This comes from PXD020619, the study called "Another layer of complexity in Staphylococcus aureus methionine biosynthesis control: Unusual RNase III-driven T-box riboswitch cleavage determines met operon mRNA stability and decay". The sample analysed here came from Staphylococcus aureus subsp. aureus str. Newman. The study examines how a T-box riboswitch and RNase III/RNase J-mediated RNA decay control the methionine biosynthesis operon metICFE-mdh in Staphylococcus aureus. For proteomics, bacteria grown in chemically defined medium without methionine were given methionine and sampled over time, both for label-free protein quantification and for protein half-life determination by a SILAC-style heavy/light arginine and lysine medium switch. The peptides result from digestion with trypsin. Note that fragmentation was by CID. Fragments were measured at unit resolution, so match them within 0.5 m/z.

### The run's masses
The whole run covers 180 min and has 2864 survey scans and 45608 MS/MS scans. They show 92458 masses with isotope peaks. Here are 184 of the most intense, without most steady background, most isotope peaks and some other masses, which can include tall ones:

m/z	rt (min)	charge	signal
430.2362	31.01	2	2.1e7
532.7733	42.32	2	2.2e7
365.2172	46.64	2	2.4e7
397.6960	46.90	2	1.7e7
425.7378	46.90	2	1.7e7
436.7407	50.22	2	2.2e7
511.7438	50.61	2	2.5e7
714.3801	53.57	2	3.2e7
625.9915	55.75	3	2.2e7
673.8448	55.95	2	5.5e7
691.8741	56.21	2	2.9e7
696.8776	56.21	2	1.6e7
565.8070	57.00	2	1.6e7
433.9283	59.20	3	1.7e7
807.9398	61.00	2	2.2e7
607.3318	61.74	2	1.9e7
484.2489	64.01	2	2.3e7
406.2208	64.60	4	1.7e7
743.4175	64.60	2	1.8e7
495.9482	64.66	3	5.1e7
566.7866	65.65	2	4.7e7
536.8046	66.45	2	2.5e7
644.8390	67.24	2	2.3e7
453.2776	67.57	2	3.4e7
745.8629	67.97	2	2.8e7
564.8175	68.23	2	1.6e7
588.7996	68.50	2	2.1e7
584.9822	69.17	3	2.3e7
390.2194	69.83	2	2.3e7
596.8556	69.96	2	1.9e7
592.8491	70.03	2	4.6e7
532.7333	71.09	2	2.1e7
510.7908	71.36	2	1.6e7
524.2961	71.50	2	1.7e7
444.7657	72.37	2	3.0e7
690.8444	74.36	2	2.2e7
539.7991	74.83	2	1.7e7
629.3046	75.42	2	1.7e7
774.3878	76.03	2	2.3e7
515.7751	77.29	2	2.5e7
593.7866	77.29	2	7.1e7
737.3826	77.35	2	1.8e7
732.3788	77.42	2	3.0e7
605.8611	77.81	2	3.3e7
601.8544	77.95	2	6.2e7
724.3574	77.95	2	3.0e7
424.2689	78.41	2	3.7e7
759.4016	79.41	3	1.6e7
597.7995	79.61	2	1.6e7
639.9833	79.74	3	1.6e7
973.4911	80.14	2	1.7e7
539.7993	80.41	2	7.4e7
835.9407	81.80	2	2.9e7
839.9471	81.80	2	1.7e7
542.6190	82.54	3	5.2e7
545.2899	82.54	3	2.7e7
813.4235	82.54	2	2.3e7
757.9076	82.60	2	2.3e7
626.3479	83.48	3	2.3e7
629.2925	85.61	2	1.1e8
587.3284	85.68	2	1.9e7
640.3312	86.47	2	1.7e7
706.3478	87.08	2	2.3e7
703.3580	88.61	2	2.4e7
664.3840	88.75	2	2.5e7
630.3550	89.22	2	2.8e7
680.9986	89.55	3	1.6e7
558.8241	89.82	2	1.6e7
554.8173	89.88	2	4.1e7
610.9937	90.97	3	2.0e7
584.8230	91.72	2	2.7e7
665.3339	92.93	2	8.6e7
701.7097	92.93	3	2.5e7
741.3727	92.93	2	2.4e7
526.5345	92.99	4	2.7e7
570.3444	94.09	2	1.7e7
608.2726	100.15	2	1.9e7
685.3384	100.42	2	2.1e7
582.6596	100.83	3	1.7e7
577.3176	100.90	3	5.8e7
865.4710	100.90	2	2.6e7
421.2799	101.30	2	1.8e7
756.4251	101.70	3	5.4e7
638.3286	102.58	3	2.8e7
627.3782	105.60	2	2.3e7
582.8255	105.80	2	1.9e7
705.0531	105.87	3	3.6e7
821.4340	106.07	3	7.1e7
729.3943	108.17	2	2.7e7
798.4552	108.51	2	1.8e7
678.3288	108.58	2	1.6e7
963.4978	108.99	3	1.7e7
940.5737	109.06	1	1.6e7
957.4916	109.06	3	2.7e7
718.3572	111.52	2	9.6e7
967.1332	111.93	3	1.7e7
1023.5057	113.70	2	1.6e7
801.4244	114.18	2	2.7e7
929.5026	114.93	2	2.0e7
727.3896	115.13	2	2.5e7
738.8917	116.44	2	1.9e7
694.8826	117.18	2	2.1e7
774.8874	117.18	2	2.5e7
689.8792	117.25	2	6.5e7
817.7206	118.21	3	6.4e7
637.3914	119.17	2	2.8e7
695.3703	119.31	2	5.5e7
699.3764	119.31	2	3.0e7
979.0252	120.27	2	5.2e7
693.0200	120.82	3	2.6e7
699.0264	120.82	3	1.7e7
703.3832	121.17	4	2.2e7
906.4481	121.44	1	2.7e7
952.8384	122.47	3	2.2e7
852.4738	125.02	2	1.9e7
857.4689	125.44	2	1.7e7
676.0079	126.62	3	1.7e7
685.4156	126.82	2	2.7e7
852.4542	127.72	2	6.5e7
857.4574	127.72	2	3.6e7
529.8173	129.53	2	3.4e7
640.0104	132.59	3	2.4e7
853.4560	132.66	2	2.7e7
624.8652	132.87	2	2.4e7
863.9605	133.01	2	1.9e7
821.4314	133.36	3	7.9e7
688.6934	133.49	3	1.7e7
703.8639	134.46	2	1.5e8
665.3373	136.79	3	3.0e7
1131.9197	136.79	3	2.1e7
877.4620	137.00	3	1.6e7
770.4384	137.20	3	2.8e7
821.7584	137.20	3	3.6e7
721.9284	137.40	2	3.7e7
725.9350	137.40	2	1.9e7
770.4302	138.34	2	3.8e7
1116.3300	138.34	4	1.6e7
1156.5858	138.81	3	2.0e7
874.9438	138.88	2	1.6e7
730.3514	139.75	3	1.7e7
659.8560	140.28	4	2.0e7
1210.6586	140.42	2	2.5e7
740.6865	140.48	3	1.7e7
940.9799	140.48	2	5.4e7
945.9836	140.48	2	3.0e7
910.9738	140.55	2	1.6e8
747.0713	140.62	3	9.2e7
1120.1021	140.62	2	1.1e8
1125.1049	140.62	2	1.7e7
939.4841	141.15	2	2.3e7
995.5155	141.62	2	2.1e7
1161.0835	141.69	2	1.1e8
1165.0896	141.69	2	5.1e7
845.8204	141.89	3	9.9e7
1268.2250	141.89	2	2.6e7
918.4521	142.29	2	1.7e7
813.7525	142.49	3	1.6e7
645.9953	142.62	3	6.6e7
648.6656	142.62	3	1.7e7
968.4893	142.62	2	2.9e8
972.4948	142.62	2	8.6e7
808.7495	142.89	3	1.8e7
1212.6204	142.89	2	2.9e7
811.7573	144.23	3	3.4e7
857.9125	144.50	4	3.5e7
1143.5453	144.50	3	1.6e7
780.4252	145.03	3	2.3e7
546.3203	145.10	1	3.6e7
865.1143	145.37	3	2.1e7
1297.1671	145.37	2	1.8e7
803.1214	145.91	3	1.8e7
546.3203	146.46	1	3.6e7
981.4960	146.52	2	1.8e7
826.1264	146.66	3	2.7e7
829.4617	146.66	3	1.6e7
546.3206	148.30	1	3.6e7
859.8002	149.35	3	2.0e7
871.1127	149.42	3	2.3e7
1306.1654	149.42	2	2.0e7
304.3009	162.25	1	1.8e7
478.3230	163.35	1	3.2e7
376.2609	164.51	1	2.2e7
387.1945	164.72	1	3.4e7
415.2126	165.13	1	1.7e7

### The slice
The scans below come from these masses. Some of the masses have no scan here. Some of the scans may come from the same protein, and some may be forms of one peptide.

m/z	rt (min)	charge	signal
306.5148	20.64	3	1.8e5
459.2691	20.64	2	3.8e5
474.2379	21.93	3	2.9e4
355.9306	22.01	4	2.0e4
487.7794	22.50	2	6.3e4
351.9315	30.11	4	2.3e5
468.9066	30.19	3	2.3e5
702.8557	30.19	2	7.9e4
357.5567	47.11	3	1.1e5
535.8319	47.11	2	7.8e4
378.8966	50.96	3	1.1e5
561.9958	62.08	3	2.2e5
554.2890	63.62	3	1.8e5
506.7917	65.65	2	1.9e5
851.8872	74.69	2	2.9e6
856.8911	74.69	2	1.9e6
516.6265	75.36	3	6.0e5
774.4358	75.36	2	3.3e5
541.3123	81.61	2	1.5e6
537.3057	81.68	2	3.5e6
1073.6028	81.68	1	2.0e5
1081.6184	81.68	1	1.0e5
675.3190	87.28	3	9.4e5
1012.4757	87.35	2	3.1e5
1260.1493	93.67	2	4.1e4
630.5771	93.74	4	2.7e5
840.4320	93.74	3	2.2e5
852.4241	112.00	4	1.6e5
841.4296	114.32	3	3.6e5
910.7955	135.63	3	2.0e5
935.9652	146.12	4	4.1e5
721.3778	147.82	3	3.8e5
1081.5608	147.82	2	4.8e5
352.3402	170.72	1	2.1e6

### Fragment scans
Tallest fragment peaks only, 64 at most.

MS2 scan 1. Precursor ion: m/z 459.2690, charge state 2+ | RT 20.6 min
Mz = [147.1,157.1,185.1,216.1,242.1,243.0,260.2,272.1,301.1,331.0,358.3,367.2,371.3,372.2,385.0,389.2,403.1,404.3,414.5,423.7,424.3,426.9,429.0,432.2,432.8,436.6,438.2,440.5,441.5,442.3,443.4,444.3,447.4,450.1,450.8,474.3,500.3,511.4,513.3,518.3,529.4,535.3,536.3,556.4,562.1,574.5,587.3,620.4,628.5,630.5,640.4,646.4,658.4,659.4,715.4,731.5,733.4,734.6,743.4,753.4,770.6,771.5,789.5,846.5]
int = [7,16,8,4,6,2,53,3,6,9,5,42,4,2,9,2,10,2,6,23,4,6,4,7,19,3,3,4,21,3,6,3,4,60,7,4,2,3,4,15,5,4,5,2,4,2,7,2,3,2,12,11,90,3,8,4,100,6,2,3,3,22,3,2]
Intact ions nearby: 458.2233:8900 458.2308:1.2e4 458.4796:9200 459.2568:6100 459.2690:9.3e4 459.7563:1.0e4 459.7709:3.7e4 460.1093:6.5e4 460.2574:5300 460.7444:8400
Explained peaks:
y1+	147.1
y2+	260.2
y3+	389.2
y4+	518.3
y5+	646.4
y6+	733.4
y6++	367.2
y7+	846.5
y7++	423.7
b2+	185.1
b3+	272.1
b5+	529.4
b6+	658.4
b7+	771.5
y3-H2O+	371.3
y4-H2O+	500.3
y5-H2O+	628.5
y6-H2O+	715.4
b5-H2O+	511.4
b6-H2O+	640.4
b7-H2O+	753.4
a2+	157.1
a7+	743.4
parent-H2O++	450.1
b6+ iso1	659.4
y6+ iso1	734.6
Best hit: ALSKEEIK
How sure: near certain, 99%
Protein: DUF2188 domain-containing protein (NWMN_2406, A0A0H3KIU5)

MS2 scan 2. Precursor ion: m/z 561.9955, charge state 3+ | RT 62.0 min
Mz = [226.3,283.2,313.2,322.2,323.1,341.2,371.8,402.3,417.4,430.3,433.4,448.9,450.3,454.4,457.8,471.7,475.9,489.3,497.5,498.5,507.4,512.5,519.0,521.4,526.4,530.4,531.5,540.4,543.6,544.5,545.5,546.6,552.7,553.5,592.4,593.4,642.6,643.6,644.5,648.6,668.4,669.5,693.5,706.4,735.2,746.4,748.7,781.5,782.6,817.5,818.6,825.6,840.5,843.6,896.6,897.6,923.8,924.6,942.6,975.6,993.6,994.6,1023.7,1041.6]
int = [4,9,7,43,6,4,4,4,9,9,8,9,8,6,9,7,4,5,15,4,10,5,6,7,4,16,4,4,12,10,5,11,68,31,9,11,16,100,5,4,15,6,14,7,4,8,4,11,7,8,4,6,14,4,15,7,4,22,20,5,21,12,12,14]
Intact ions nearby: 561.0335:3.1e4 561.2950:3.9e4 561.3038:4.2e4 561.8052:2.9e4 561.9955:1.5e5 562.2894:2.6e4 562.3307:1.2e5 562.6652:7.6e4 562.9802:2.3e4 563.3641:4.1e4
Explained peaks:
y4+	433.4
y5+	546.6
y6+	643.6
y7++	371.8
y12++	668.4
b5+	592.4
b7+	843.6
b8+	942.6
b8++	471.7
b9+	1041.6
b9++	521.4
b8-H2O+	924.6
b9-H2O+	1023.7
a3+	322.2
y6+ iso1	644.5
Best hit: EGYLEK(+8)DVVPIAAK(+8)K(+8)
How sure: near certain, 99%
Protein: DUF2188 domain-containing protein (NWMN_2406, A0A0H3KIU5)

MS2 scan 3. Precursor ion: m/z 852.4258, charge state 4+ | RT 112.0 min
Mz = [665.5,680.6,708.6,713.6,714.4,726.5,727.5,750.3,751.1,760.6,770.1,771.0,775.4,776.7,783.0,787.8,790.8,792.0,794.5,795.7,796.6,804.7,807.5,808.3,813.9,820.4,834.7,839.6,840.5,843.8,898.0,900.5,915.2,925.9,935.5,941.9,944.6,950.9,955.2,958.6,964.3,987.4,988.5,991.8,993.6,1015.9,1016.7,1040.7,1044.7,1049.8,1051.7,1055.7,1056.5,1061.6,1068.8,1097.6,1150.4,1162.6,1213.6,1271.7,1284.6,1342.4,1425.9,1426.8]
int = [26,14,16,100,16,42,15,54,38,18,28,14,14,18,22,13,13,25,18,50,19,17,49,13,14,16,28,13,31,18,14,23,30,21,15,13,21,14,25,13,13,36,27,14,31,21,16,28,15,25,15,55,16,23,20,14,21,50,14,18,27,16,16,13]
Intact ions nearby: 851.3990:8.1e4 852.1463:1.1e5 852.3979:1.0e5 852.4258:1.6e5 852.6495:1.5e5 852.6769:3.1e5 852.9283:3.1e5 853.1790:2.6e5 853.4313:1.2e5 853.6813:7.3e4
Explained peaks:
y7+	726.5
y8+	840.5
y17++	915.2
y18++	958.6
y20++	1068.8
b8+	1061.6
b10+	1271.7
b15++	898.0
y14++ or y21+++	750.3
y9+ or y19++	987.4
y7+ iso1	727.5
Best hit: LYESNKYYPIYGSSELGKDDPFNPAIALNK
How sure: very likely, 90%
Protein: Protein DltD (dltD, A0A0H3K6Z5)

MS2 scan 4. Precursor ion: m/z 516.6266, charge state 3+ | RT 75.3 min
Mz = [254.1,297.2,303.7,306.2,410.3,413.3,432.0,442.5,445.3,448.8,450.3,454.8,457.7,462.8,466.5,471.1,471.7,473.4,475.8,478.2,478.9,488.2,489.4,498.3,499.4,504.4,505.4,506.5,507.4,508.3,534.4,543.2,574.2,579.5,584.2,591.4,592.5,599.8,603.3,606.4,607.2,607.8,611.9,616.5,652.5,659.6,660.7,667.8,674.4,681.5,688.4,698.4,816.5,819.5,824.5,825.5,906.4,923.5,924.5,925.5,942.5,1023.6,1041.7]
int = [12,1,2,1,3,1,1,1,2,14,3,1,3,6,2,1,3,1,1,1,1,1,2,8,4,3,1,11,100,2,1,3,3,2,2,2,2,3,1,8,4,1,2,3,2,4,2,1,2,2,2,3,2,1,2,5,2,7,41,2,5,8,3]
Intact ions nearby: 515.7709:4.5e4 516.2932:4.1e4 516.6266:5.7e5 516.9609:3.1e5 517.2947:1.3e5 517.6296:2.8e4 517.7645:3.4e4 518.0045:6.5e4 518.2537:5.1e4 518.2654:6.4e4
Relative to scan 2, this peptide measures about 136.11 Da lighter. The peaks in common include that scan's b8+, b8++ and b9+. Shifted by that mass, divided by the ion's charge: that scan's y5+ to 410.3 (y4+ here), y6+ to 507.4 (y5+ here), y7++ to 303.7 (y6++ here), y12++ to 599.8 (y11++ here).
Explained peaks:
y4+	410.3
y5+	507.4
y5++	254.1
y6+	606.4
y6++	303.7
y11++	599.8
b8+	942.5
b8++	471.7
b9+	1041.7
y5-H2O+	489.4
y12-H2O+++	448.8
b4-H2O+	445.3
b5-H2O+	574.2
b8-H2O+	924.5
b9-H2O+	1023.6
y5+ iso1	508.3
b8-H2O+ iso1	925.5
Best hit: EGYLEK(+8)DVVPIAAK(+8)
How sure: near certain, 99%
Protein: DUF2188 domain-containing protein (NWMN_2406, A0A0H3KIU5)

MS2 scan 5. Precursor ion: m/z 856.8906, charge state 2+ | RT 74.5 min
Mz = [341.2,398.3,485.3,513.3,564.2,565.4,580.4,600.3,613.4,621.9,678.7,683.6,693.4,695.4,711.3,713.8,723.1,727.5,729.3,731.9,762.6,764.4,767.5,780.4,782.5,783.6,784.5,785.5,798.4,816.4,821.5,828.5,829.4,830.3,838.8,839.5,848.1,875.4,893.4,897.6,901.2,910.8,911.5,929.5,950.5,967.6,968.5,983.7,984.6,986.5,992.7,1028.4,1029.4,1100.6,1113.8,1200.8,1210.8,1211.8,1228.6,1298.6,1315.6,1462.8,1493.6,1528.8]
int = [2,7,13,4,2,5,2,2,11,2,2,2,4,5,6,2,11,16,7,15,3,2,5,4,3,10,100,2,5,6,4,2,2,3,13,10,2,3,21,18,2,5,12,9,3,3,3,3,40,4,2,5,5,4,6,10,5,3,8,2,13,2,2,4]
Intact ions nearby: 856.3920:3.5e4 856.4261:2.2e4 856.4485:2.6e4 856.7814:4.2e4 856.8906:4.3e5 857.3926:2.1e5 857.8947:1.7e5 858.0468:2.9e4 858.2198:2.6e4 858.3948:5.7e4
Explained peaks:
y3+	341.2
y5+	485.3
y6+	613.4
y7+	727.5
y8+	784.5
y9+	897.6
y10+	984.6
y11+	1113.8
y12+	1200.8
y14+	1462.8
y14++	731.9
b4+	513.3
b5+	600.3
b6+	729.3
b7+	816.4
b8+	929.5
b9+	986.5
b10+	1100.6
b11+	1228.6
b12+	1315.6
b15+	1528.8
y8-NH3+	767.5
y10-NH3+	967.6
y14-H2O++	723.1
b6-H2O+	711.3
b7-H2O+	798.4
b8-H2O+	911.5
b9-H2O+	968.5
y8+ iso1	785.5
Best hit: SYFDSESIGNQSGGVR(+10)
How sure: near certain, 99%
Protein: DUF2188 domain-containing protein (NWMN_2406, A0A0H3KIU5)

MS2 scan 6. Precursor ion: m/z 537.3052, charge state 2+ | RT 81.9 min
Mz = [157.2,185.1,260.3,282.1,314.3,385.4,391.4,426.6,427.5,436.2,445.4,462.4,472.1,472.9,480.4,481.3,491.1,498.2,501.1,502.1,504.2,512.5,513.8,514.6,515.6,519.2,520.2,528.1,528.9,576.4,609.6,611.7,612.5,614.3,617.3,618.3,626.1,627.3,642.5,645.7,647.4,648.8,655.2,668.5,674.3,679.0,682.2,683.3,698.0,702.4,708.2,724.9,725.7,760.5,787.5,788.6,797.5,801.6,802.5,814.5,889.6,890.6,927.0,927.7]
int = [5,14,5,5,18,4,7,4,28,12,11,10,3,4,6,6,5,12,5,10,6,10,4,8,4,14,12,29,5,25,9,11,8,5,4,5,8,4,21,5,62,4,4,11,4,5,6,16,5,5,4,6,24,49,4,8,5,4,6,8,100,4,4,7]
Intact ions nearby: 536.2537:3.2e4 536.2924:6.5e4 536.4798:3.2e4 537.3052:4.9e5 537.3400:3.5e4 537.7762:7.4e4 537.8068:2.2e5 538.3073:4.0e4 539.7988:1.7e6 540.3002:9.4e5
Explained peaks:
y2+	260.3
y3+	391.4
y4+	462.4
y5+	576.4
y6+	647.4
y7+	760.5
y8+	889.6
y9++	502.1
b2+	185.1
b3+	314.3
b4+	427.5
b5+	498.2
b7+	683.3
b8+	814.5
b9+	927.7
b5-H2O+	480.4
b8-NH3+	797.5
a2+	157.2
y8++ or y4-NH3+	445.4
y8+ iso1	890.6
Best hit: AIEIANAMLK
How sure: near certain, 99%
Protein: DUF2188 domain-containing protein (NWMN_2406, A0A0H3KIU5)

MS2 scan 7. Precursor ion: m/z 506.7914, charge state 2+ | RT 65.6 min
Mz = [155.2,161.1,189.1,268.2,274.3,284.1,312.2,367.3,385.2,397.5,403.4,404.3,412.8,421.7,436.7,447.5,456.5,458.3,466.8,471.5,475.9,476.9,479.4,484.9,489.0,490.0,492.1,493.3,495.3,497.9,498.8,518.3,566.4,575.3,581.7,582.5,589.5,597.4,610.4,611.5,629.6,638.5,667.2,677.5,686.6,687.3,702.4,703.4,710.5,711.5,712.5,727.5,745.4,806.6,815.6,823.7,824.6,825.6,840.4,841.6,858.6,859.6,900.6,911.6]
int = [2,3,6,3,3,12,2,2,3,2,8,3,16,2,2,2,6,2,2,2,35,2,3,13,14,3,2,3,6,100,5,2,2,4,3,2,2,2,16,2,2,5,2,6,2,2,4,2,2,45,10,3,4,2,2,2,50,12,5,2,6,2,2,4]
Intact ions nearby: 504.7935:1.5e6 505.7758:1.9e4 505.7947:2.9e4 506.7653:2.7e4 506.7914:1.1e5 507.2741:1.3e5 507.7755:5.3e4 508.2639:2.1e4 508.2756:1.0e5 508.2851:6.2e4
Explained peaks:
y1+	155.2
y2+	268.2
y5+	610.4
y6+	711.5
y7+	824.6
y7++	412.8
y8+	911.6
y8++	456.5
b2+	189.1
b4+	403.4
b5+	518.3
b7+	745.4
b8+	858.6
b3-H2O+	284.1
b4-H2O+	385.2
b7-H2O+	727.5
b8-H2O+	840.4
a2+	161.1
a3+	274.3
parent-H2O++	497.9
b4+ iso1	404.3
y5+ iso1	611.5
y6+ iso1	712.5
y7+ iso1	825.6
b8+ iso1	859.6
Best hit: TSLTDQVLK(+8)
How sure: near certain, 99%
Protein: Protein DltD (dltD, A0A0H3K6Z5)

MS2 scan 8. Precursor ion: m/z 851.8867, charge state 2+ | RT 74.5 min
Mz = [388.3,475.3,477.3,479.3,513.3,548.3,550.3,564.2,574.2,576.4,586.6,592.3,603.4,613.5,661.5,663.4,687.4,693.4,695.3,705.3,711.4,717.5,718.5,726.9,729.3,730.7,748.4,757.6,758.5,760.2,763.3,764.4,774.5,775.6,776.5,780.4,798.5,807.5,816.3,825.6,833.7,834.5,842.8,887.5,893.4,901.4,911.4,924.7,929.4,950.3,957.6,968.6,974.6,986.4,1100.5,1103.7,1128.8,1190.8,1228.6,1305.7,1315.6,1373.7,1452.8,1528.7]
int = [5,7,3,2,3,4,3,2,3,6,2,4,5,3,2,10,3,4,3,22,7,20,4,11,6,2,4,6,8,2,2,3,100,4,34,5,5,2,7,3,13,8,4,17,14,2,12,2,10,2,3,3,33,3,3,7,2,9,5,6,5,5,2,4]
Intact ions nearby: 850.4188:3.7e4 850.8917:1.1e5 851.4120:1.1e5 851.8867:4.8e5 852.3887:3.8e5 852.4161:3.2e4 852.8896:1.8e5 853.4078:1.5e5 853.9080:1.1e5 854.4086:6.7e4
Compared with scan 5, the neutral mass is about 10.01 Da lighter. Shared peaks include scan 5's b6+, b7+, b8+, b9+, b10+, b11+, b12+ and b15+. Shifted by that mass: that scan's y5+ to 475.3, y6+ to 603.4, y7+ to 717.5, y8+ to 774.5, y9+ to 887.5.
Explained peaks:
y4+	388.3
y5+	475.3
y6+	603.4
y7+	717.5
y8+	774.5
y9+	887.5
y10+	974.6
y11+	1103.7
y12+	1190.8
y13+	1305.7
y14+	1452.8
y14++	726.9
b4+	513.3
b6+	729.3
b7+	816.3
b8+	929.4
b9+	986.4
b10+	1100.5
b11+	1228.6
b12+	1315.6
b15+	1528.7
y10-NH3+	957.6
b6-H2O+	711.4
b7-H2O+	798.5
b8-H2O+	911.4
b9-H2O+	968.6
y7+ iso1	718.5
y8+ iso1	775.6
Best hit: SYFDSESIGNQSGGVR
How sure: near certain, 99%
Protein: DUF2188 domain-containing protein (NWMN_2406, A0A0H3KIU5)

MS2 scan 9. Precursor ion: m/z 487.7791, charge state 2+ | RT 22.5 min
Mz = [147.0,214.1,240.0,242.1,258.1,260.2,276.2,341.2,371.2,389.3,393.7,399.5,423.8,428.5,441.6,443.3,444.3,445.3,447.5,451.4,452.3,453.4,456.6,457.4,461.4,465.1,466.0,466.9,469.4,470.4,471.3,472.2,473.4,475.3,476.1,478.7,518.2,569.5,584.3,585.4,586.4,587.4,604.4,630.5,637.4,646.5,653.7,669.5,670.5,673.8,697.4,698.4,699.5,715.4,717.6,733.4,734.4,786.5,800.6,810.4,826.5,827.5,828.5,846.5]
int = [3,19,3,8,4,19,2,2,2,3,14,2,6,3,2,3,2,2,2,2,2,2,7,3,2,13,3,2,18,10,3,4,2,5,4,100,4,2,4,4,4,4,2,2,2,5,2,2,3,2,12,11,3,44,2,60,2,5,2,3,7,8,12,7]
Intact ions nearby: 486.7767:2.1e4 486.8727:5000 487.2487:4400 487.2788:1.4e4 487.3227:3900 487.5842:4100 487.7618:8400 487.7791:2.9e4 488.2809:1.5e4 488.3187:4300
Against scan 1, this peptide measures about 57.02 Da heavier. Recurring here: scan 1's y1+, y2+, y3+, y4+, y5+, y6+, y7+ and y7++. Shifted by that mass: scan 1's b2+ to 242.1, b6+ to 715.4.
Explained peaks:
y1+	147.0
y2+	260.2
y3+	389.3
y4+	518.2
y5+	646.5
y6+	733.4
y7+	846.5
y7++	423.8
b2+	242.1
b6+	715.4
y3-H2O+	371.2
b6-H2O+	697.4
b7-H2O+	810.4
a2+	214.1
b7+ or y7-H2O+	828.5
parent-H2O++	478.7
y6+ iso1	734.4
Best hit: (cam)-ALSKEEIK
How sure: very likely, 90%
Protein: DUF2188 domain-containing protein (NWMN_2406, A0A0H3KIU5)

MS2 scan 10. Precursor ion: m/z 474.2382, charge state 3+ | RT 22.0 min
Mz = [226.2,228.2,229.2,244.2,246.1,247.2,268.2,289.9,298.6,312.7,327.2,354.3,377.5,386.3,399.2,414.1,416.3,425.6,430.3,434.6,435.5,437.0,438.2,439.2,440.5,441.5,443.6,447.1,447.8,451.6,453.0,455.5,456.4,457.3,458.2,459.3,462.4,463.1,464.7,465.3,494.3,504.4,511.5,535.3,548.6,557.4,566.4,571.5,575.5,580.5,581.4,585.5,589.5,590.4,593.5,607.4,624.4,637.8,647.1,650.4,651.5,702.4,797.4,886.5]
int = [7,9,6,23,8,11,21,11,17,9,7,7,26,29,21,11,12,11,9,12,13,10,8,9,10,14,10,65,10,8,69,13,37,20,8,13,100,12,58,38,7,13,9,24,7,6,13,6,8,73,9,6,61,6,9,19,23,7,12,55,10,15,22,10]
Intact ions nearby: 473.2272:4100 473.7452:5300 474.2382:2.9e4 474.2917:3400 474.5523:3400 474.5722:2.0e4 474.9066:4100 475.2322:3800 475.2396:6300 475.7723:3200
Explained peaks:
y2+	244.2
y5+	535.3
y6+	650.4
y7+	797.4
y7++	399.2
y9++	504.4
y11++	647.1
b5+	624.4
b5++	312.7
b7+	886.5
b10++	589.5
y2-H2O+	226.2
b4-NH3+	494.3
b5-NH3+	607.4
b10-H2O++	580.5
b2-NH3+ or y5++	268.2
a3+ or b6++	386.3
y6+ iso1	651.5
Best hit: QREPLM(ox)DGPHPK
How sure: near certain, 99%
Protein: DUF2188 domain-containing protein (NWMN_2406, A0A0H3KIU5)

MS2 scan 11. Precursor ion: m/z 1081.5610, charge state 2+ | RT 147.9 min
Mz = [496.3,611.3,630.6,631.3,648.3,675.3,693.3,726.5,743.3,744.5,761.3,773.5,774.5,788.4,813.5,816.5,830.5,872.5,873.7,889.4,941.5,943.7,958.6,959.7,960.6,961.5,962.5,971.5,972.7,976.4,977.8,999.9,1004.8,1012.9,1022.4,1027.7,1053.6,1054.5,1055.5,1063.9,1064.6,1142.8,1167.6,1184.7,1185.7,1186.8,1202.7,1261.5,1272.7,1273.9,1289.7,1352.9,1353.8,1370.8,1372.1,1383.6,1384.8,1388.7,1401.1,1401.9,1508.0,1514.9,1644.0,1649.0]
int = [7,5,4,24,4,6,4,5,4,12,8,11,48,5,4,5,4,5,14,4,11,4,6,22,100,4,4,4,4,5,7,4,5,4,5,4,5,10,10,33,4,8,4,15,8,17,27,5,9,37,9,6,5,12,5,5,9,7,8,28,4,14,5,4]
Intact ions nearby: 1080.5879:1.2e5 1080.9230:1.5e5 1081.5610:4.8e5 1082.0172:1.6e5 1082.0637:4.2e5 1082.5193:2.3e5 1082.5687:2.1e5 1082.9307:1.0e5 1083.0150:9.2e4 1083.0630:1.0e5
Explained peaks:
y4+	496.3
y5+	611.3
y6+	774.5
y7+	873.7
y8+	960.6
y10+	1186.8
y11+	1273.9
y12+	1401.9
y13+	1514.9
y14+	1644.0
b5+	648.3
b6+	761.3
b7+	889.4
b8+	976.4
b10+	1202.7
b11+	1289.7
b12+	1388.7
y12-NH3+	1384.8
b5-NH3+	631.3
b6-H2O+	743.3
b6-NH3+	744.5
b7-NH3+	872.5
b8-H2O+	958.6
b10-H2O+	1184.7
b11-NH3+	1272.7
b12-H2O+	1370.8
b14-H2O+	1649.0
y8+ iso1	961.5
b10-H2O+ iso1	1185.7
Best hit: QFENEIQSLISVYDDILK(+8)
How sure: near certain, 99%
Protein: Septation ring formation regulator EzrA (ezrA, A6QHQ1)

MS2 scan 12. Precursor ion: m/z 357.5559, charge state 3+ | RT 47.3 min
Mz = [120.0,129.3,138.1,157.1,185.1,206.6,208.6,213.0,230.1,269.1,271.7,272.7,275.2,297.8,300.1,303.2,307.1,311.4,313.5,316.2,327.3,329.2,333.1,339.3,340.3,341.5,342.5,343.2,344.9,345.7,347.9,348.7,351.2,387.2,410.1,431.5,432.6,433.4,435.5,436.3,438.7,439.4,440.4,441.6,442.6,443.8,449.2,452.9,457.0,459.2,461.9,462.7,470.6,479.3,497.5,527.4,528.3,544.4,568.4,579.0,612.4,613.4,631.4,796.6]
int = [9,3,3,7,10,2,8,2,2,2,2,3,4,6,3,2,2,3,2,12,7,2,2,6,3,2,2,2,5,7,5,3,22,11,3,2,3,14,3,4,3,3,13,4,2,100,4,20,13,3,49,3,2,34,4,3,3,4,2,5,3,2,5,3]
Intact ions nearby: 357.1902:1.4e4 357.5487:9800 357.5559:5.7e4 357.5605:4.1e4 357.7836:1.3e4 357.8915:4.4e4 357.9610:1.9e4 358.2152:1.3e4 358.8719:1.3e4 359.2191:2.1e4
Explained peaks:
y2+	275.2
y7++	387.2
y8++	443.8
y9++	479.3
b2+	185.1
b6+	568.4
b4-H2O+	351.2
a2+	157.1
Best hit: LAIAQAIDKK
How sure: very likely, 95%
Also possible: LAIAAQIDKK (long shot, 5%)
Protein: Uncharacterized protein (NWMN_0860, A0A0H3K7T7)

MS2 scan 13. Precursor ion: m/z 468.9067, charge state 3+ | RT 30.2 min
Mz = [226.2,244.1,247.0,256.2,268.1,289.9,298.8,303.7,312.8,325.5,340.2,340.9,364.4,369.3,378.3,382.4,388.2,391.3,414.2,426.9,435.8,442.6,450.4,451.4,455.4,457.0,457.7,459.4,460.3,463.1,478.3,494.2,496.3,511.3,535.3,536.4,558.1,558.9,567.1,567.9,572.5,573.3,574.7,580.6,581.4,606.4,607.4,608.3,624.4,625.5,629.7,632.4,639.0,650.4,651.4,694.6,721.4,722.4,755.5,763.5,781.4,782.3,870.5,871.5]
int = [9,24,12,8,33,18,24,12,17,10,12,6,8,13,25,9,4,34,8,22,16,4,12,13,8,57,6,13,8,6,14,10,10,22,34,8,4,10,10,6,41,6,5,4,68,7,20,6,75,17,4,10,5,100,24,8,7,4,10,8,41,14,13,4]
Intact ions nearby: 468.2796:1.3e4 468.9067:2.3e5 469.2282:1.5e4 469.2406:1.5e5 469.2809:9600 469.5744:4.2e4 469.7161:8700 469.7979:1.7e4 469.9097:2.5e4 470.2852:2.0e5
Relative to scan 10, the neutral mass is about 15.99 Da lighter. Shared peaks include that scan's b5+, b5++, y2+, y5+ and y6+. Shifted by that mass, divided by the ion's charge: scan 10's b7+ to 870.5, b10++ to 581.4, y7+ to 781.4, y7++ to 391.3, y9++ to 496.3.
Explained peaks:
y2+	244.1
y4+	478.3
y5+	535.3
y6+	650.4
y7+	781.4
y7++	391.3
y9++	496.3
y11++	639.0
b3+	414.2
b4+	511.3
b4++	256.2
b5+	624.4
b5++	312.8
b6+	755.5
b6++	378.3
b7+	870.5
b7++	435.8
b10++	581.4
y2-H2O+	226.2
b5-H2O+	606.4
b5-NH3+	607.4
b6-H2O++	369.3
b8-H2O++	455.4
b10-H2O++	572.5
y5++ or b2-NH3+	268.1
y5+ iso1	536.4
b5-NH3+ iso1	608.3
b5+ iso1	625.5
y6+ iso1	651.4
y7+ iso1	782.3
b7+ iso1	871.5
Best hit: QREPLMDGPHPK
How sure: near certain, 99%
Protein: DUF2188 domain-containing protein (NWMN_2406, A0A0H3KIU5)

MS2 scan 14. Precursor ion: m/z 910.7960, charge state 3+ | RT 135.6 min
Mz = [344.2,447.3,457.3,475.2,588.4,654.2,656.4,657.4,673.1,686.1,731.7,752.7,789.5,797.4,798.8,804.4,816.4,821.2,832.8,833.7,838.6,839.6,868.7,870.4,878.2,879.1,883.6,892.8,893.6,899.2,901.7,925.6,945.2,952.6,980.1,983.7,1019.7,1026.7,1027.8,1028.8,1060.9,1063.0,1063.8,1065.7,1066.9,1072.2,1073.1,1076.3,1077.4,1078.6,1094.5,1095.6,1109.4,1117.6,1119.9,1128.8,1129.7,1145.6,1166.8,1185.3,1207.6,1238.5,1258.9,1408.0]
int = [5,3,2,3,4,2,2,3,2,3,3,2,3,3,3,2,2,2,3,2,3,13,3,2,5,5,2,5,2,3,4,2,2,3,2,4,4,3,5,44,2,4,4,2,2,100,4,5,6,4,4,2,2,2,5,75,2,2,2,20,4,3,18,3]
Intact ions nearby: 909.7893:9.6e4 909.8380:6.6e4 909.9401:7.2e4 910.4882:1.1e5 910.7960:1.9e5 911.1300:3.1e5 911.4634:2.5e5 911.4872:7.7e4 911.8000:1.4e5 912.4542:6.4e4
Explained peaks:
y10+	1145.6
y16++	980.1
y17++	1028.8
y18++	1072.2
y19++	1128.8
y20++	1185.3
y21++	1258.9
y21+++	839.6
b4+	475.2
b5+	588.4
b3-H2O+	344.2
b6-H2O+	657.4
Best hit: LTFIISPQWFTNHGLTNQNFDAR(+10)
How sure: very likely, 90%
Protein: Protein DltD (dltD, A0A0H3K6Z5)

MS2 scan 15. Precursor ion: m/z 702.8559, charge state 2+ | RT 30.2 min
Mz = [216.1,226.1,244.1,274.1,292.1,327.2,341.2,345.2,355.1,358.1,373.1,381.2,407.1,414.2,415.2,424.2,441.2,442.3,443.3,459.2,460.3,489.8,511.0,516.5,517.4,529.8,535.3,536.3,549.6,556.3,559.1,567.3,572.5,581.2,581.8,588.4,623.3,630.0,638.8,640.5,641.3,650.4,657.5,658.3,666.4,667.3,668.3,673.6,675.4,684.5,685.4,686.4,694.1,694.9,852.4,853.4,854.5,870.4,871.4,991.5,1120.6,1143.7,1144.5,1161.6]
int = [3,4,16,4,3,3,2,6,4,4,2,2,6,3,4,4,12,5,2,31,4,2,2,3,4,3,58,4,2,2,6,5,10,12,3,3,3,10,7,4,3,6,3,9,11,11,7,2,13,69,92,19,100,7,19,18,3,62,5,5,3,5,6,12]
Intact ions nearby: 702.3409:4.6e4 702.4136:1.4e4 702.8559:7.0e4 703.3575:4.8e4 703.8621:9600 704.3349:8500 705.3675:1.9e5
Same neutral mass as scan 13, at another charge and at about the same time. Recurring here: scan 13's b3+, b7+, b10++, y2+, y5+, y6+ and y11++.
Explained peaks:
y2+	244.1
y3+	381.2
y5+	535.3
y6+	650.4
y9+	991.5
y10+	1120.6
y11++	638.8
b3+	414.2
b7+	870.4
b10+	1161.6
b10++	581.2
y2-H2O+	226.1
y5-H2O+	517.4
b7-H2O+	852.4
b10-NH3+	1144.5
b10-H2O++	572.5
b11++ or y11-H2O++	630.0
parent-H2O++	694.1
y5+ iso1	536.3
b7+ iso1	871.4
Best hit: QREPLMDGPHPK
How sure: near certain, 99%
Protein: DUF2188 domain-containing protein (NWMN_2406, A0A0H3KIU5)

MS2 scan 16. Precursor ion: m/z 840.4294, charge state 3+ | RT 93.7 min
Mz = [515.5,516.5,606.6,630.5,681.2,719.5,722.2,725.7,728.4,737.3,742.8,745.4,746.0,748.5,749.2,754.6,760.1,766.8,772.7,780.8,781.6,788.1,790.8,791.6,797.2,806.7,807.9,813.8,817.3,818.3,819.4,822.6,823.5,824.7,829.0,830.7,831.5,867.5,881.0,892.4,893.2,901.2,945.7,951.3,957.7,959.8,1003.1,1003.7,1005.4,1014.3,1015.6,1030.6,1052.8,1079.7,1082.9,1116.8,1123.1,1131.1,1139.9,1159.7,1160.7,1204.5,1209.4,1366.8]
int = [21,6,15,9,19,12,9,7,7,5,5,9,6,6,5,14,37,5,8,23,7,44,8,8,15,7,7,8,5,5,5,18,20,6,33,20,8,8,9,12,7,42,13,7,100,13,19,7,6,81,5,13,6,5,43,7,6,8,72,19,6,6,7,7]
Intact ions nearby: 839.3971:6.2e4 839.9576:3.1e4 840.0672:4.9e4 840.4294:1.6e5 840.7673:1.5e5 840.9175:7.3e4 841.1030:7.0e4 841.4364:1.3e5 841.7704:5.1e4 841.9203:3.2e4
Explained peaks:
y4+	515.5
y5+	630.5
y8+	959.8
y9+	1030.6
y10+	1159.7
y13++	780.8
y15++	901.2
y16++	957.7
y17++	1014.3
y18++	1082.9
y19++	1139.9
b5+	606.6
b6+	719.5
b11++	681.2
b12++	745.4
b15++	881.0
b16++	945.7
b17++	1003.1
y7+ or b7-NH3+	830.7
y4+ iso1	516.5
y10+ iso1	1160.7
Best hit: LQNHLIQLREDEAEAEDNLLR
How sure: near certain, 99%
Protein: Septation ring formation regulator EzrA (ezrA, A6QHQ1)

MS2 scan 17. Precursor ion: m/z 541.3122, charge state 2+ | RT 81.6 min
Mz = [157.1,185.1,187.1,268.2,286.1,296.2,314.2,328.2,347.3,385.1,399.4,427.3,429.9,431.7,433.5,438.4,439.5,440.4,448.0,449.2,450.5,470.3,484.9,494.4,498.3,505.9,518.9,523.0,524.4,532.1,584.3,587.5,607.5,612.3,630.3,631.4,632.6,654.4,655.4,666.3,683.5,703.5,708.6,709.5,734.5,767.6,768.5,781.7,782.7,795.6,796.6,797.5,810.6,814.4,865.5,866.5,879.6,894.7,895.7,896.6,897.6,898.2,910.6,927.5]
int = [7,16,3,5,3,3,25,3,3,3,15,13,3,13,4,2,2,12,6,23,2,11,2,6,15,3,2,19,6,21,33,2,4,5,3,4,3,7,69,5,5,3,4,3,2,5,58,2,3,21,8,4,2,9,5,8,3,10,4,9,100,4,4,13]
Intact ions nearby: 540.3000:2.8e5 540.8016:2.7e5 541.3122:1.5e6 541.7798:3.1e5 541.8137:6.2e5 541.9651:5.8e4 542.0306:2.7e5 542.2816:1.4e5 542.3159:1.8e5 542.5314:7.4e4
Against scan 6, this peptide measures about 8.01 Da heavier. Recurring here: that scan's b2+, b3+, b4+, b5+, b7+, b8+ and b9+. Shifted by that mass: that scan's y2+ to 268.2, y3+ to 399.4, y4+ to 470.3, y5+ to 584.3, y6+ to 655.4.
Explained peaks:
y2+	268.2
y3+	399.4
y4+	470.3
y5+	584.3
y6+	655.4
y6++	328.2
y7+	768.5
y8+	897.6
y8++	449.2
y9++	505.9
b2+	185.1
b3+	314.2
b4+	427.3
b5+	498.3
b6+	612.3
b7+	683.5
b8+	814.4
b9+	927.5
y8-H2O+	879.6
y8-H2O++	440.4
b3-H2O+	296.2
b7-NH3+	666.3
b9-NH3+	910.6
a2+	157.1
parent-H2O++	532.1
Best hit: AIEIANAMLK(+8)
How sure: near certain, 99%
Protein: DUF2188 domain-containing protein (NWMN_2406, A0A0H3KIU5)

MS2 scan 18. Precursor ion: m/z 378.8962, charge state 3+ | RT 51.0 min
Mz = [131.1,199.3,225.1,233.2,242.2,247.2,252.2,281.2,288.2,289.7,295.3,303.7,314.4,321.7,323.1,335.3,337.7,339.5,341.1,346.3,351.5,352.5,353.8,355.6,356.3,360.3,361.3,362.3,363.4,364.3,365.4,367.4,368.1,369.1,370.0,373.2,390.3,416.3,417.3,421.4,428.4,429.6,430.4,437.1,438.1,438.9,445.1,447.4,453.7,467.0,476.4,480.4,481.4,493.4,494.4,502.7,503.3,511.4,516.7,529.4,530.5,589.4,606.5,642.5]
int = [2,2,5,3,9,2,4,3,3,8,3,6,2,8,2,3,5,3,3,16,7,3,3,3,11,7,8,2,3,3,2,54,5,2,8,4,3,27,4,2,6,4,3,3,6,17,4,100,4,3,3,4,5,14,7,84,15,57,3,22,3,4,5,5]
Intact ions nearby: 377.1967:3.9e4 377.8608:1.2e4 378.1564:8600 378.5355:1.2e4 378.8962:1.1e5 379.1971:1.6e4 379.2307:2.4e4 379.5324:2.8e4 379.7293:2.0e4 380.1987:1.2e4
Relative to scan 16, the neutral mass is about 1384.60 Da lighter. Recurring here: scan 16's b5+. Shifted by that mass, divided by the ion's charge: scan 16's y17++ to 321.7 (y5++ here), y19++ to 447.4 (y7++ here).
Explained peaks:
y2+	288.2
y3+	416.3
y4+	529.4
y5+	642.5
y5++	321.7
y7++	447.4
y8++	511.4
b2+	242.2
b3+	356.3
b4+	493.4
b5+	606.5
y3+ iso1	417.3
y4+ iso1	530.5
Best hit: LQNHLIQLR
How sure: near certain, 99%
Protein: Septation ring formation regulator EzrA (ezrA, A6QHQ1)

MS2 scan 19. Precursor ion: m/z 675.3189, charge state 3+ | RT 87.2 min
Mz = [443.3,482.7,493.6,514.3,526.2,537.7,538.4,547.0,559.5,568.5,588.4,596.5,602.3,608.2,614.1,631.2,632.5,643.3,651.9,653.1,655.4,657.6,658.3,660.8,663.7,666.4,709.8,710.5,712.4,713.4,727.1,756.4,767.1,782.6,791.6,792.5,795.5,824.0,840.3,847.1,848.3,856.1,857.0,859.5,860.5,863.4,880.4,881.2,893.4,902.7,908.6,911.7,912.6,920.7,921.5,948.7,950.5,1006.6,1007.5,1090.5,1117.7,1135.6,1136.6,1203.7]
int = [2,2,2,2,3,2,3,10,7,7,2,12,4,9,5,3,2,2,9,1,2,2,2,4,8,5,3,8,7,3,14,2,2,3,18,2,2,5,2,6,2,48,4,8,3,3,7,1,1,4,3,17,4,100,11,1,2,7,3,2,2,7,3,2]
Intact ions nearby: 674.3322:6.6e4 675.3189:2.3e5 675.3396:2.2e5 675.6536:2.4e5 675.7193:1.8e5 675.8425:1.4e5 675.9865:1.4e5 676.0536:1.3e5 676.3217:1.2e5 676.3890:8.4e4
Explained peaks:
y9++	547.0
y10++	596.5
y12++	727.1
y13++	791.6
y14++	856.1
y15++	920.7
y16+++	651.9
y15-H2O++	911.7
y15-H2O+++	608.2
Best hit: ALEEENFVQFHTATMEK
How sure: very likely, 90%
Protein: DUF2188 domain-containing protein (NWMN_2406, A0A0H3KIU5)

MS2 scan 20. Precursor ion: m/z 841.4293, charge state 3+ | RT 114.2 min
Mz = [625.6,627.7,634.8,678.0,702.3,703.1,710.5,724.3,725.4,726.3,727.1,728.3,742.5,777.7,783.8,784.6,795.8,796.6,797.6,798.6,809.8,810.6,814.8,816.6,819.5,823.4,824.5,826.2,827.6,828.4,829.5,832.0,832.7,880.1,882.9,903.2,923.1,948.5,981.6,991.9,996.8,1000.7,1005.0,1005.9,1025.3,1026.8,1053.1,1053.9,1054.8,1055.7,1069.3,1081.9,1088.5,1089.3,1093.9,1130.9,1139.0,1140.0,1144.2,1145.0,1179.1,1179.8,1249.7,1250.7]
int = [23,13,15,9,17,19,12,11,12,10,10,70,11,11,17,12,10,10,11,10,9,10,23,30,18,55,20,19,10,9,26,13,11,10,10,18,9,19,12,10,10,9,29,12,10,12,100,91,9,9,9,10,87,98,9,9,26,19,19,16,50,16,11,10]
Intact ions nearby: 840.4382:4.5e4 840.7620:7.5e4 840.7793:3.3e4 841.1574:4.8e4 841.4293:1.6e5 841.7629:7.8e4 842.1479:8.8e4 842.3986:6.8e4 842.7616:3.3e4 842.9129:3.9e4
Explained peaks: none
Best hit: none found

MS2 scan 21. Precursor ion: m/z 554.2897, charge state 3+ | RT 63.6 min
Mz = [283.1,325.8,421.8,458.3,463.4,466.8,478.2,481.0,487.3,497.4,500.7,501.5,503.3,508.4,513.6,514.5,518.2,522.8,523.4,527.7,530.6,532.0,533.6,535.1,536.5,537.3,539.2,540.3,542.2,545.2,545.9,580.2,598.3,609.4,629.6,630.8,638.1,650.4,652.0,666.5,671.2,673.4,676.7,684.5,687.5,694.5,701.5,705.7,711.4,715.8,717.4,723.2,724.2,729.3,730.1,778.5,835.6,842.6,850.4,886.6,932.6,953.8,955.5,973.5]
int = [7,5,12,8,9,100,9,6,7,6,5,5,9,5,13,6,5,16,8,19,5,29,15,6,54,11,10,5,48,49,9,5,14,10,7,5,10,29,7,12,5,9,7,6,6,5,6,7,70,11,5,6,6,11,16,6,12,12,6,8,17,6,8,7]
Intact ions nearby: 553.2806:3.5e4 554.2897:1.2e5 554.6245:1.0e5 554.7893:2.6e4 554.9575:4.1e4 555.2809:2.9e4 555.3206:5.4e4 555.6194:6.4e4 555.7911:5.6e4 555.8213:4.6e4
Explained peaks:
y4+	503.3
y5+	650.4
y6+	778.5
y7+	835.6
y8+	932.6
y8++	466.8
y9++	523.4
y11++	652.0
y12++	715.8
b4+	487.3
b6+	729.3
b5-H2O+	598.3
b6-H2O+	711.4
Best hit: ETQKELPGQFQDLK
How sure: near certain, 99%
Protein: Septation ring formation regulator EzrA (ezrA, A6QHQ1)

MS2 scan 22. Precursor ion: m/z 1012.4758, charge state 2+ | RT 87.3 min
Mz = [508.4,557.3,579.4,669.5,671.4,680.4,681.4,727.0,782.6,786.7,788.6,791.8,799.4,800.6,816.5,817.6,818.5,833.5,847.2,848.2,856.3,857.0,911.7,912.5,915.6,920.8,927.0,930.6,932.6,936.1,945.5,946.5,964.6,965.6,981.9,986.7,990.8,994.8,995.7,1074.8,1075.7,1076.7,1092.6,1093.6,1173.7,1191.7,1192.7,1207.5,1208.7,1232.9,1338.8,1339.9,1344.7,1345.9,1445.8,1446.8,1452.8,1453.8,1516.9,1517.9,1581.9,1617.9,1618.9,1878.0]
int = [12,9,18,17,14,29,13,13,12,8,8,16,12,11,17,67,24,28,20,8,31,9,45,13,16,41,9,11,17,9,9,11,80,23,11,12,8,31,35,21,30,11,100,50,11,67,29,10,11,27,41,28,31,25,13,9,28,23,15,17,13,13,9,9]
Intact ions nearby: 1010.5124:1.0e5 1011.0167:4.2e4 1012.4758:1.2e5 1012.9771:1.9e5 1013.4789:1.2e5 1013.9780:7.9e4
The same neutral mass as scan 19, at another charge and at about the same time. The peaks in common include that scan's y12++, y14++ and y15++.
Explained peaks:
y4+	508.4
y5+	579.4
y6+	680.4
y7+	817.6
y8+	964.6
y9+	1092.6
y10+	1191.7
y11+	1338.8
y12+	1452.8
y12++	727.0
y13+	1581.9
y14++	856.3
y15++	920.8
b7+	833.5
b8+	932.6
b11+	1344.7
b12+	1445.8
b13+	1516.9
b14+	1617.9
b16+	1878.0
y7-H2O+	799.4
y10-H2O+	1173.7
y13-H2O++	782.6
y15-H2O++	911.7
b6-NH3+	669.5
b7-NH3+	816.5
b8-NH3+	915.6
y6+ iso1	681.4
y7+ iso1	818.5
y8+ iso1	965.6
y9+ iso1	1093.6
y10+ iso1	1192.7
y11+ iso1	1339.9
b11+ iso1	1345.9
b12+ iso1	1446.8
y12+ iso1	1453.8
b13+ iso1	1517.9
b14+ iso1	1618.9
Best hit: ALEEENFVQFHTATMEK
How sure: near certain, 99%
Protein: DUF2188 domain-containing protein (NWMN_2406, A0A0H3KIU5)

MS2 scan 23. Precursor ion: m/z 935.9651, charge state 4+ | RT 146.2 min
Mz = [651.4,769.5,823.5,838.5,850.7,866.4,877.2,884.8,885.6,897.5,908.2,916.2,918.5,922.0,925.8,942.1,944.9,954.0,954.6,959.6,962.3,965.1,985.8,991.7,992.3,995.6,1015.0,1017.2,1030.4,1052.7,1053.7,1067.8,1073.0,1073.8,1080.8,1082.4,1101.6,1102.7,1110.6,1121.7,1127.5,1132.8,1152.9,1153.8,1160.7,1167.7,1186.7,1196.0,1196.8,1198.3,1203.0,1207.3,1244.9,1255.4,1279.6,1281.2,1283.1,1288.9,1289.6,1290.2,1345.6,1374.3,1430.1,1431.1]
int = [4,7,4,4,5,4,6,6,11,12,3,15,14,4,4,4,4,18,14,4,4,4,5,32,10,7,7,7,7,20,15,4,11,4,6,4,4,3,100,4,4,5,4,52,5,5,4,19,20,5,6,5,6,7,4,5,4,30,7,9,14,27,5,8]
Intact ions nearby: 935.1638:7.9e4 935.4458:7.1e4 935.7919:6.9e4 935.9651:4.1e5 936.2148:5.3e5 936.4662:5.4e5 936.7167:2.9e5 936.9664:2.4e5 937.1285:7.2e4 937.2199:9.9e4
Explained peaks: none
Best hit: no reliable match

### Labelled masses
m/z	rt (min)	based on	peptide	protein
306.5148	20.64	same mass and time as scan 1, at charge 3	ALSKEEIK	DUF2188 domain-containing protein (A0A0H3KIU5)
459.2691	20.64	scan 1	ALSKEEIK	DUF2188 domain-containing protein (A0A0H3KIU5)
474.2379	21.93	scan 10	QREPLM(ox)DGPHPK	DUF2188 domain-containing protein (A0A0H3KIU5)
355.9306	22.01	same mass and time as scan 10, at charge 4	QREPLM(ox)DGPHPK	DUF2188 domain-containing protein (A0A0H3KIU5)
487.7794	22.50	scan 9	(cam)-ALSKEEIK	DUF2188 domain-containing protein (A0A0H3KIU5)
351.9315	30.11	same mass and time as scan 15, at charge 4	QREPLMDGPHPK	DUF2188 domain-containing protein (A0A0H3KIU5)
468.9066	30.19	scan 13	QREPLMDGPHPK	DUF2188 domain-containing protein (A0A0H3KIU5)
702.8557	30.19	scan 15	QREPLMDGPHPK	DUF2188 domain-containing protein (A0A0H3KIU5)
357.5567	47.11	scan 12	LAIAQAIDKK	Uncharacterized protein (A0A0H3K7T7)
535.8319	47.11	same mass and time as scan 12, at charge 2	LAIAQAIDKK	Uncharacterized protein (A0A0H3K7T7)
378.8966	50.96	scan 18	LQNHLIQLR	ezrA
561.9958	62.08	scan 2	EGYLEK(+8)DVVPIAAK(+8)K(+8)	DUF2188 domain-containing protein (A0A0H3KIU5)
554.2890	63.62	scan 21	ETQKELPGQFQDLK	ezrA
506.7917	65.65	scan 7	TSLTDQVLK(+8)	dltD
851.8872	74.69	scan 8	SYFDSESIGNQSGGVR	DUF2188 domain-containing protein (A0A0H3KIU5)
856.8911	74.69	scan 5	SYFDSESIGNQSGGVR(+10)	DUF2188 domain-containing protein (A0A0H3KIU5)
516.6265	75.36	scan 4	EGYLEK(+8)DVVPIAAK(+8)	DUF2188 domain-containing protein (A0A0H3KIU5)
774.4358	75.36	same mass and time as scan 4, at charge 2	EGYLEK(+8)DVVPIAAK(+8)	DUF2188 domain-containing protein (A0A0H3KIU5)
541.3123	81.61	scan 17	AIEIANAMLK(+8)	DUF2188 domain-containing protein (A0A0H3KIU5)
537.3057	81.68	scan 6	AIEIANAMLK	DUF2188 domain-containing protein (A0A0H3KIU5)
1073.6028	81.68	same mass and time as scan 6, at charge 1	AIEIANAMLK	DUF2188 domain-containing protein (A0A0H3KIU5)
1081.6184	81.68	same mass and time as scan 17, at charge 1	AIEIANAMLK(+8)	DUF2188 domain-containing protein (A0A0H3KIU5)
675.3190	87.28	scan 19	ALEEENFVQFHTATMEK	DUF2188 domain-containing protein (A0A0H3KIU5)
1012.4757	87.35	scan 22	ALEEENFVQFHTATMEK	DUF2188 domain-containing protein (A0A0H3KIU5)
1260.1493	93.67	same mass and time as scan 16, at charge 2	LQNHLIQLREDEAEAEDNLLR	ezrA
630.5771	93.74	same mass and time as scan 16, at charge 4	LQNHLIQLREDEAEAEDNLLR	ezrA
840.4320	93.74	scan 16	LQNHLIQLREDEAEAEDNLLR	ezrA
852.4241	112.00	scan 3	LYESNKYYPIYGSSELGKDDPFNPAIALNK	dltD
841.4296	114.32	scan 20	unknown	-
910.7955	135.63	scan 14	LTFIISPQWFTNHGLTNQNFDAR(+10)	dltD
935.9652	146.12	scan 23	unknown	-
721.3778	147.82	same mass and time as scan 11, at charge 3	QFENEIQSLISVYDDILK(+8)	ezrA
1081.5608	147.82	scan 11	QFENEIQSLISVYDDILK(+8)	ezrA
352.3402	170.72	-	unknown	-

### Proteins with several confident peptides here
- Scans 1, 2, 4, 5, 6, 8, 9, 10, 13, 15, 17, 19 and 22: 7 peptides of DUF2188 domain-containing protein (NWMN_2406, A0A0H3KIU5). These scans cover residues 47-71, 78-102 and 127-154 of its 162 residues.
- Scans 3, 7 and 14: 3 peptides of Protein DltD (dltD, A0A0H3K6Z5). These scans cover residues 41-49, 57-86 and 122-144 of its 391 residues.
- Scans 11, 16, 18 and 21: 4 peptides of Septation ring formation regulator EzrA (ezrA, A6QHQ1). These scans cover residues 223-236, 352-369 and 402-422 of its 564 residues.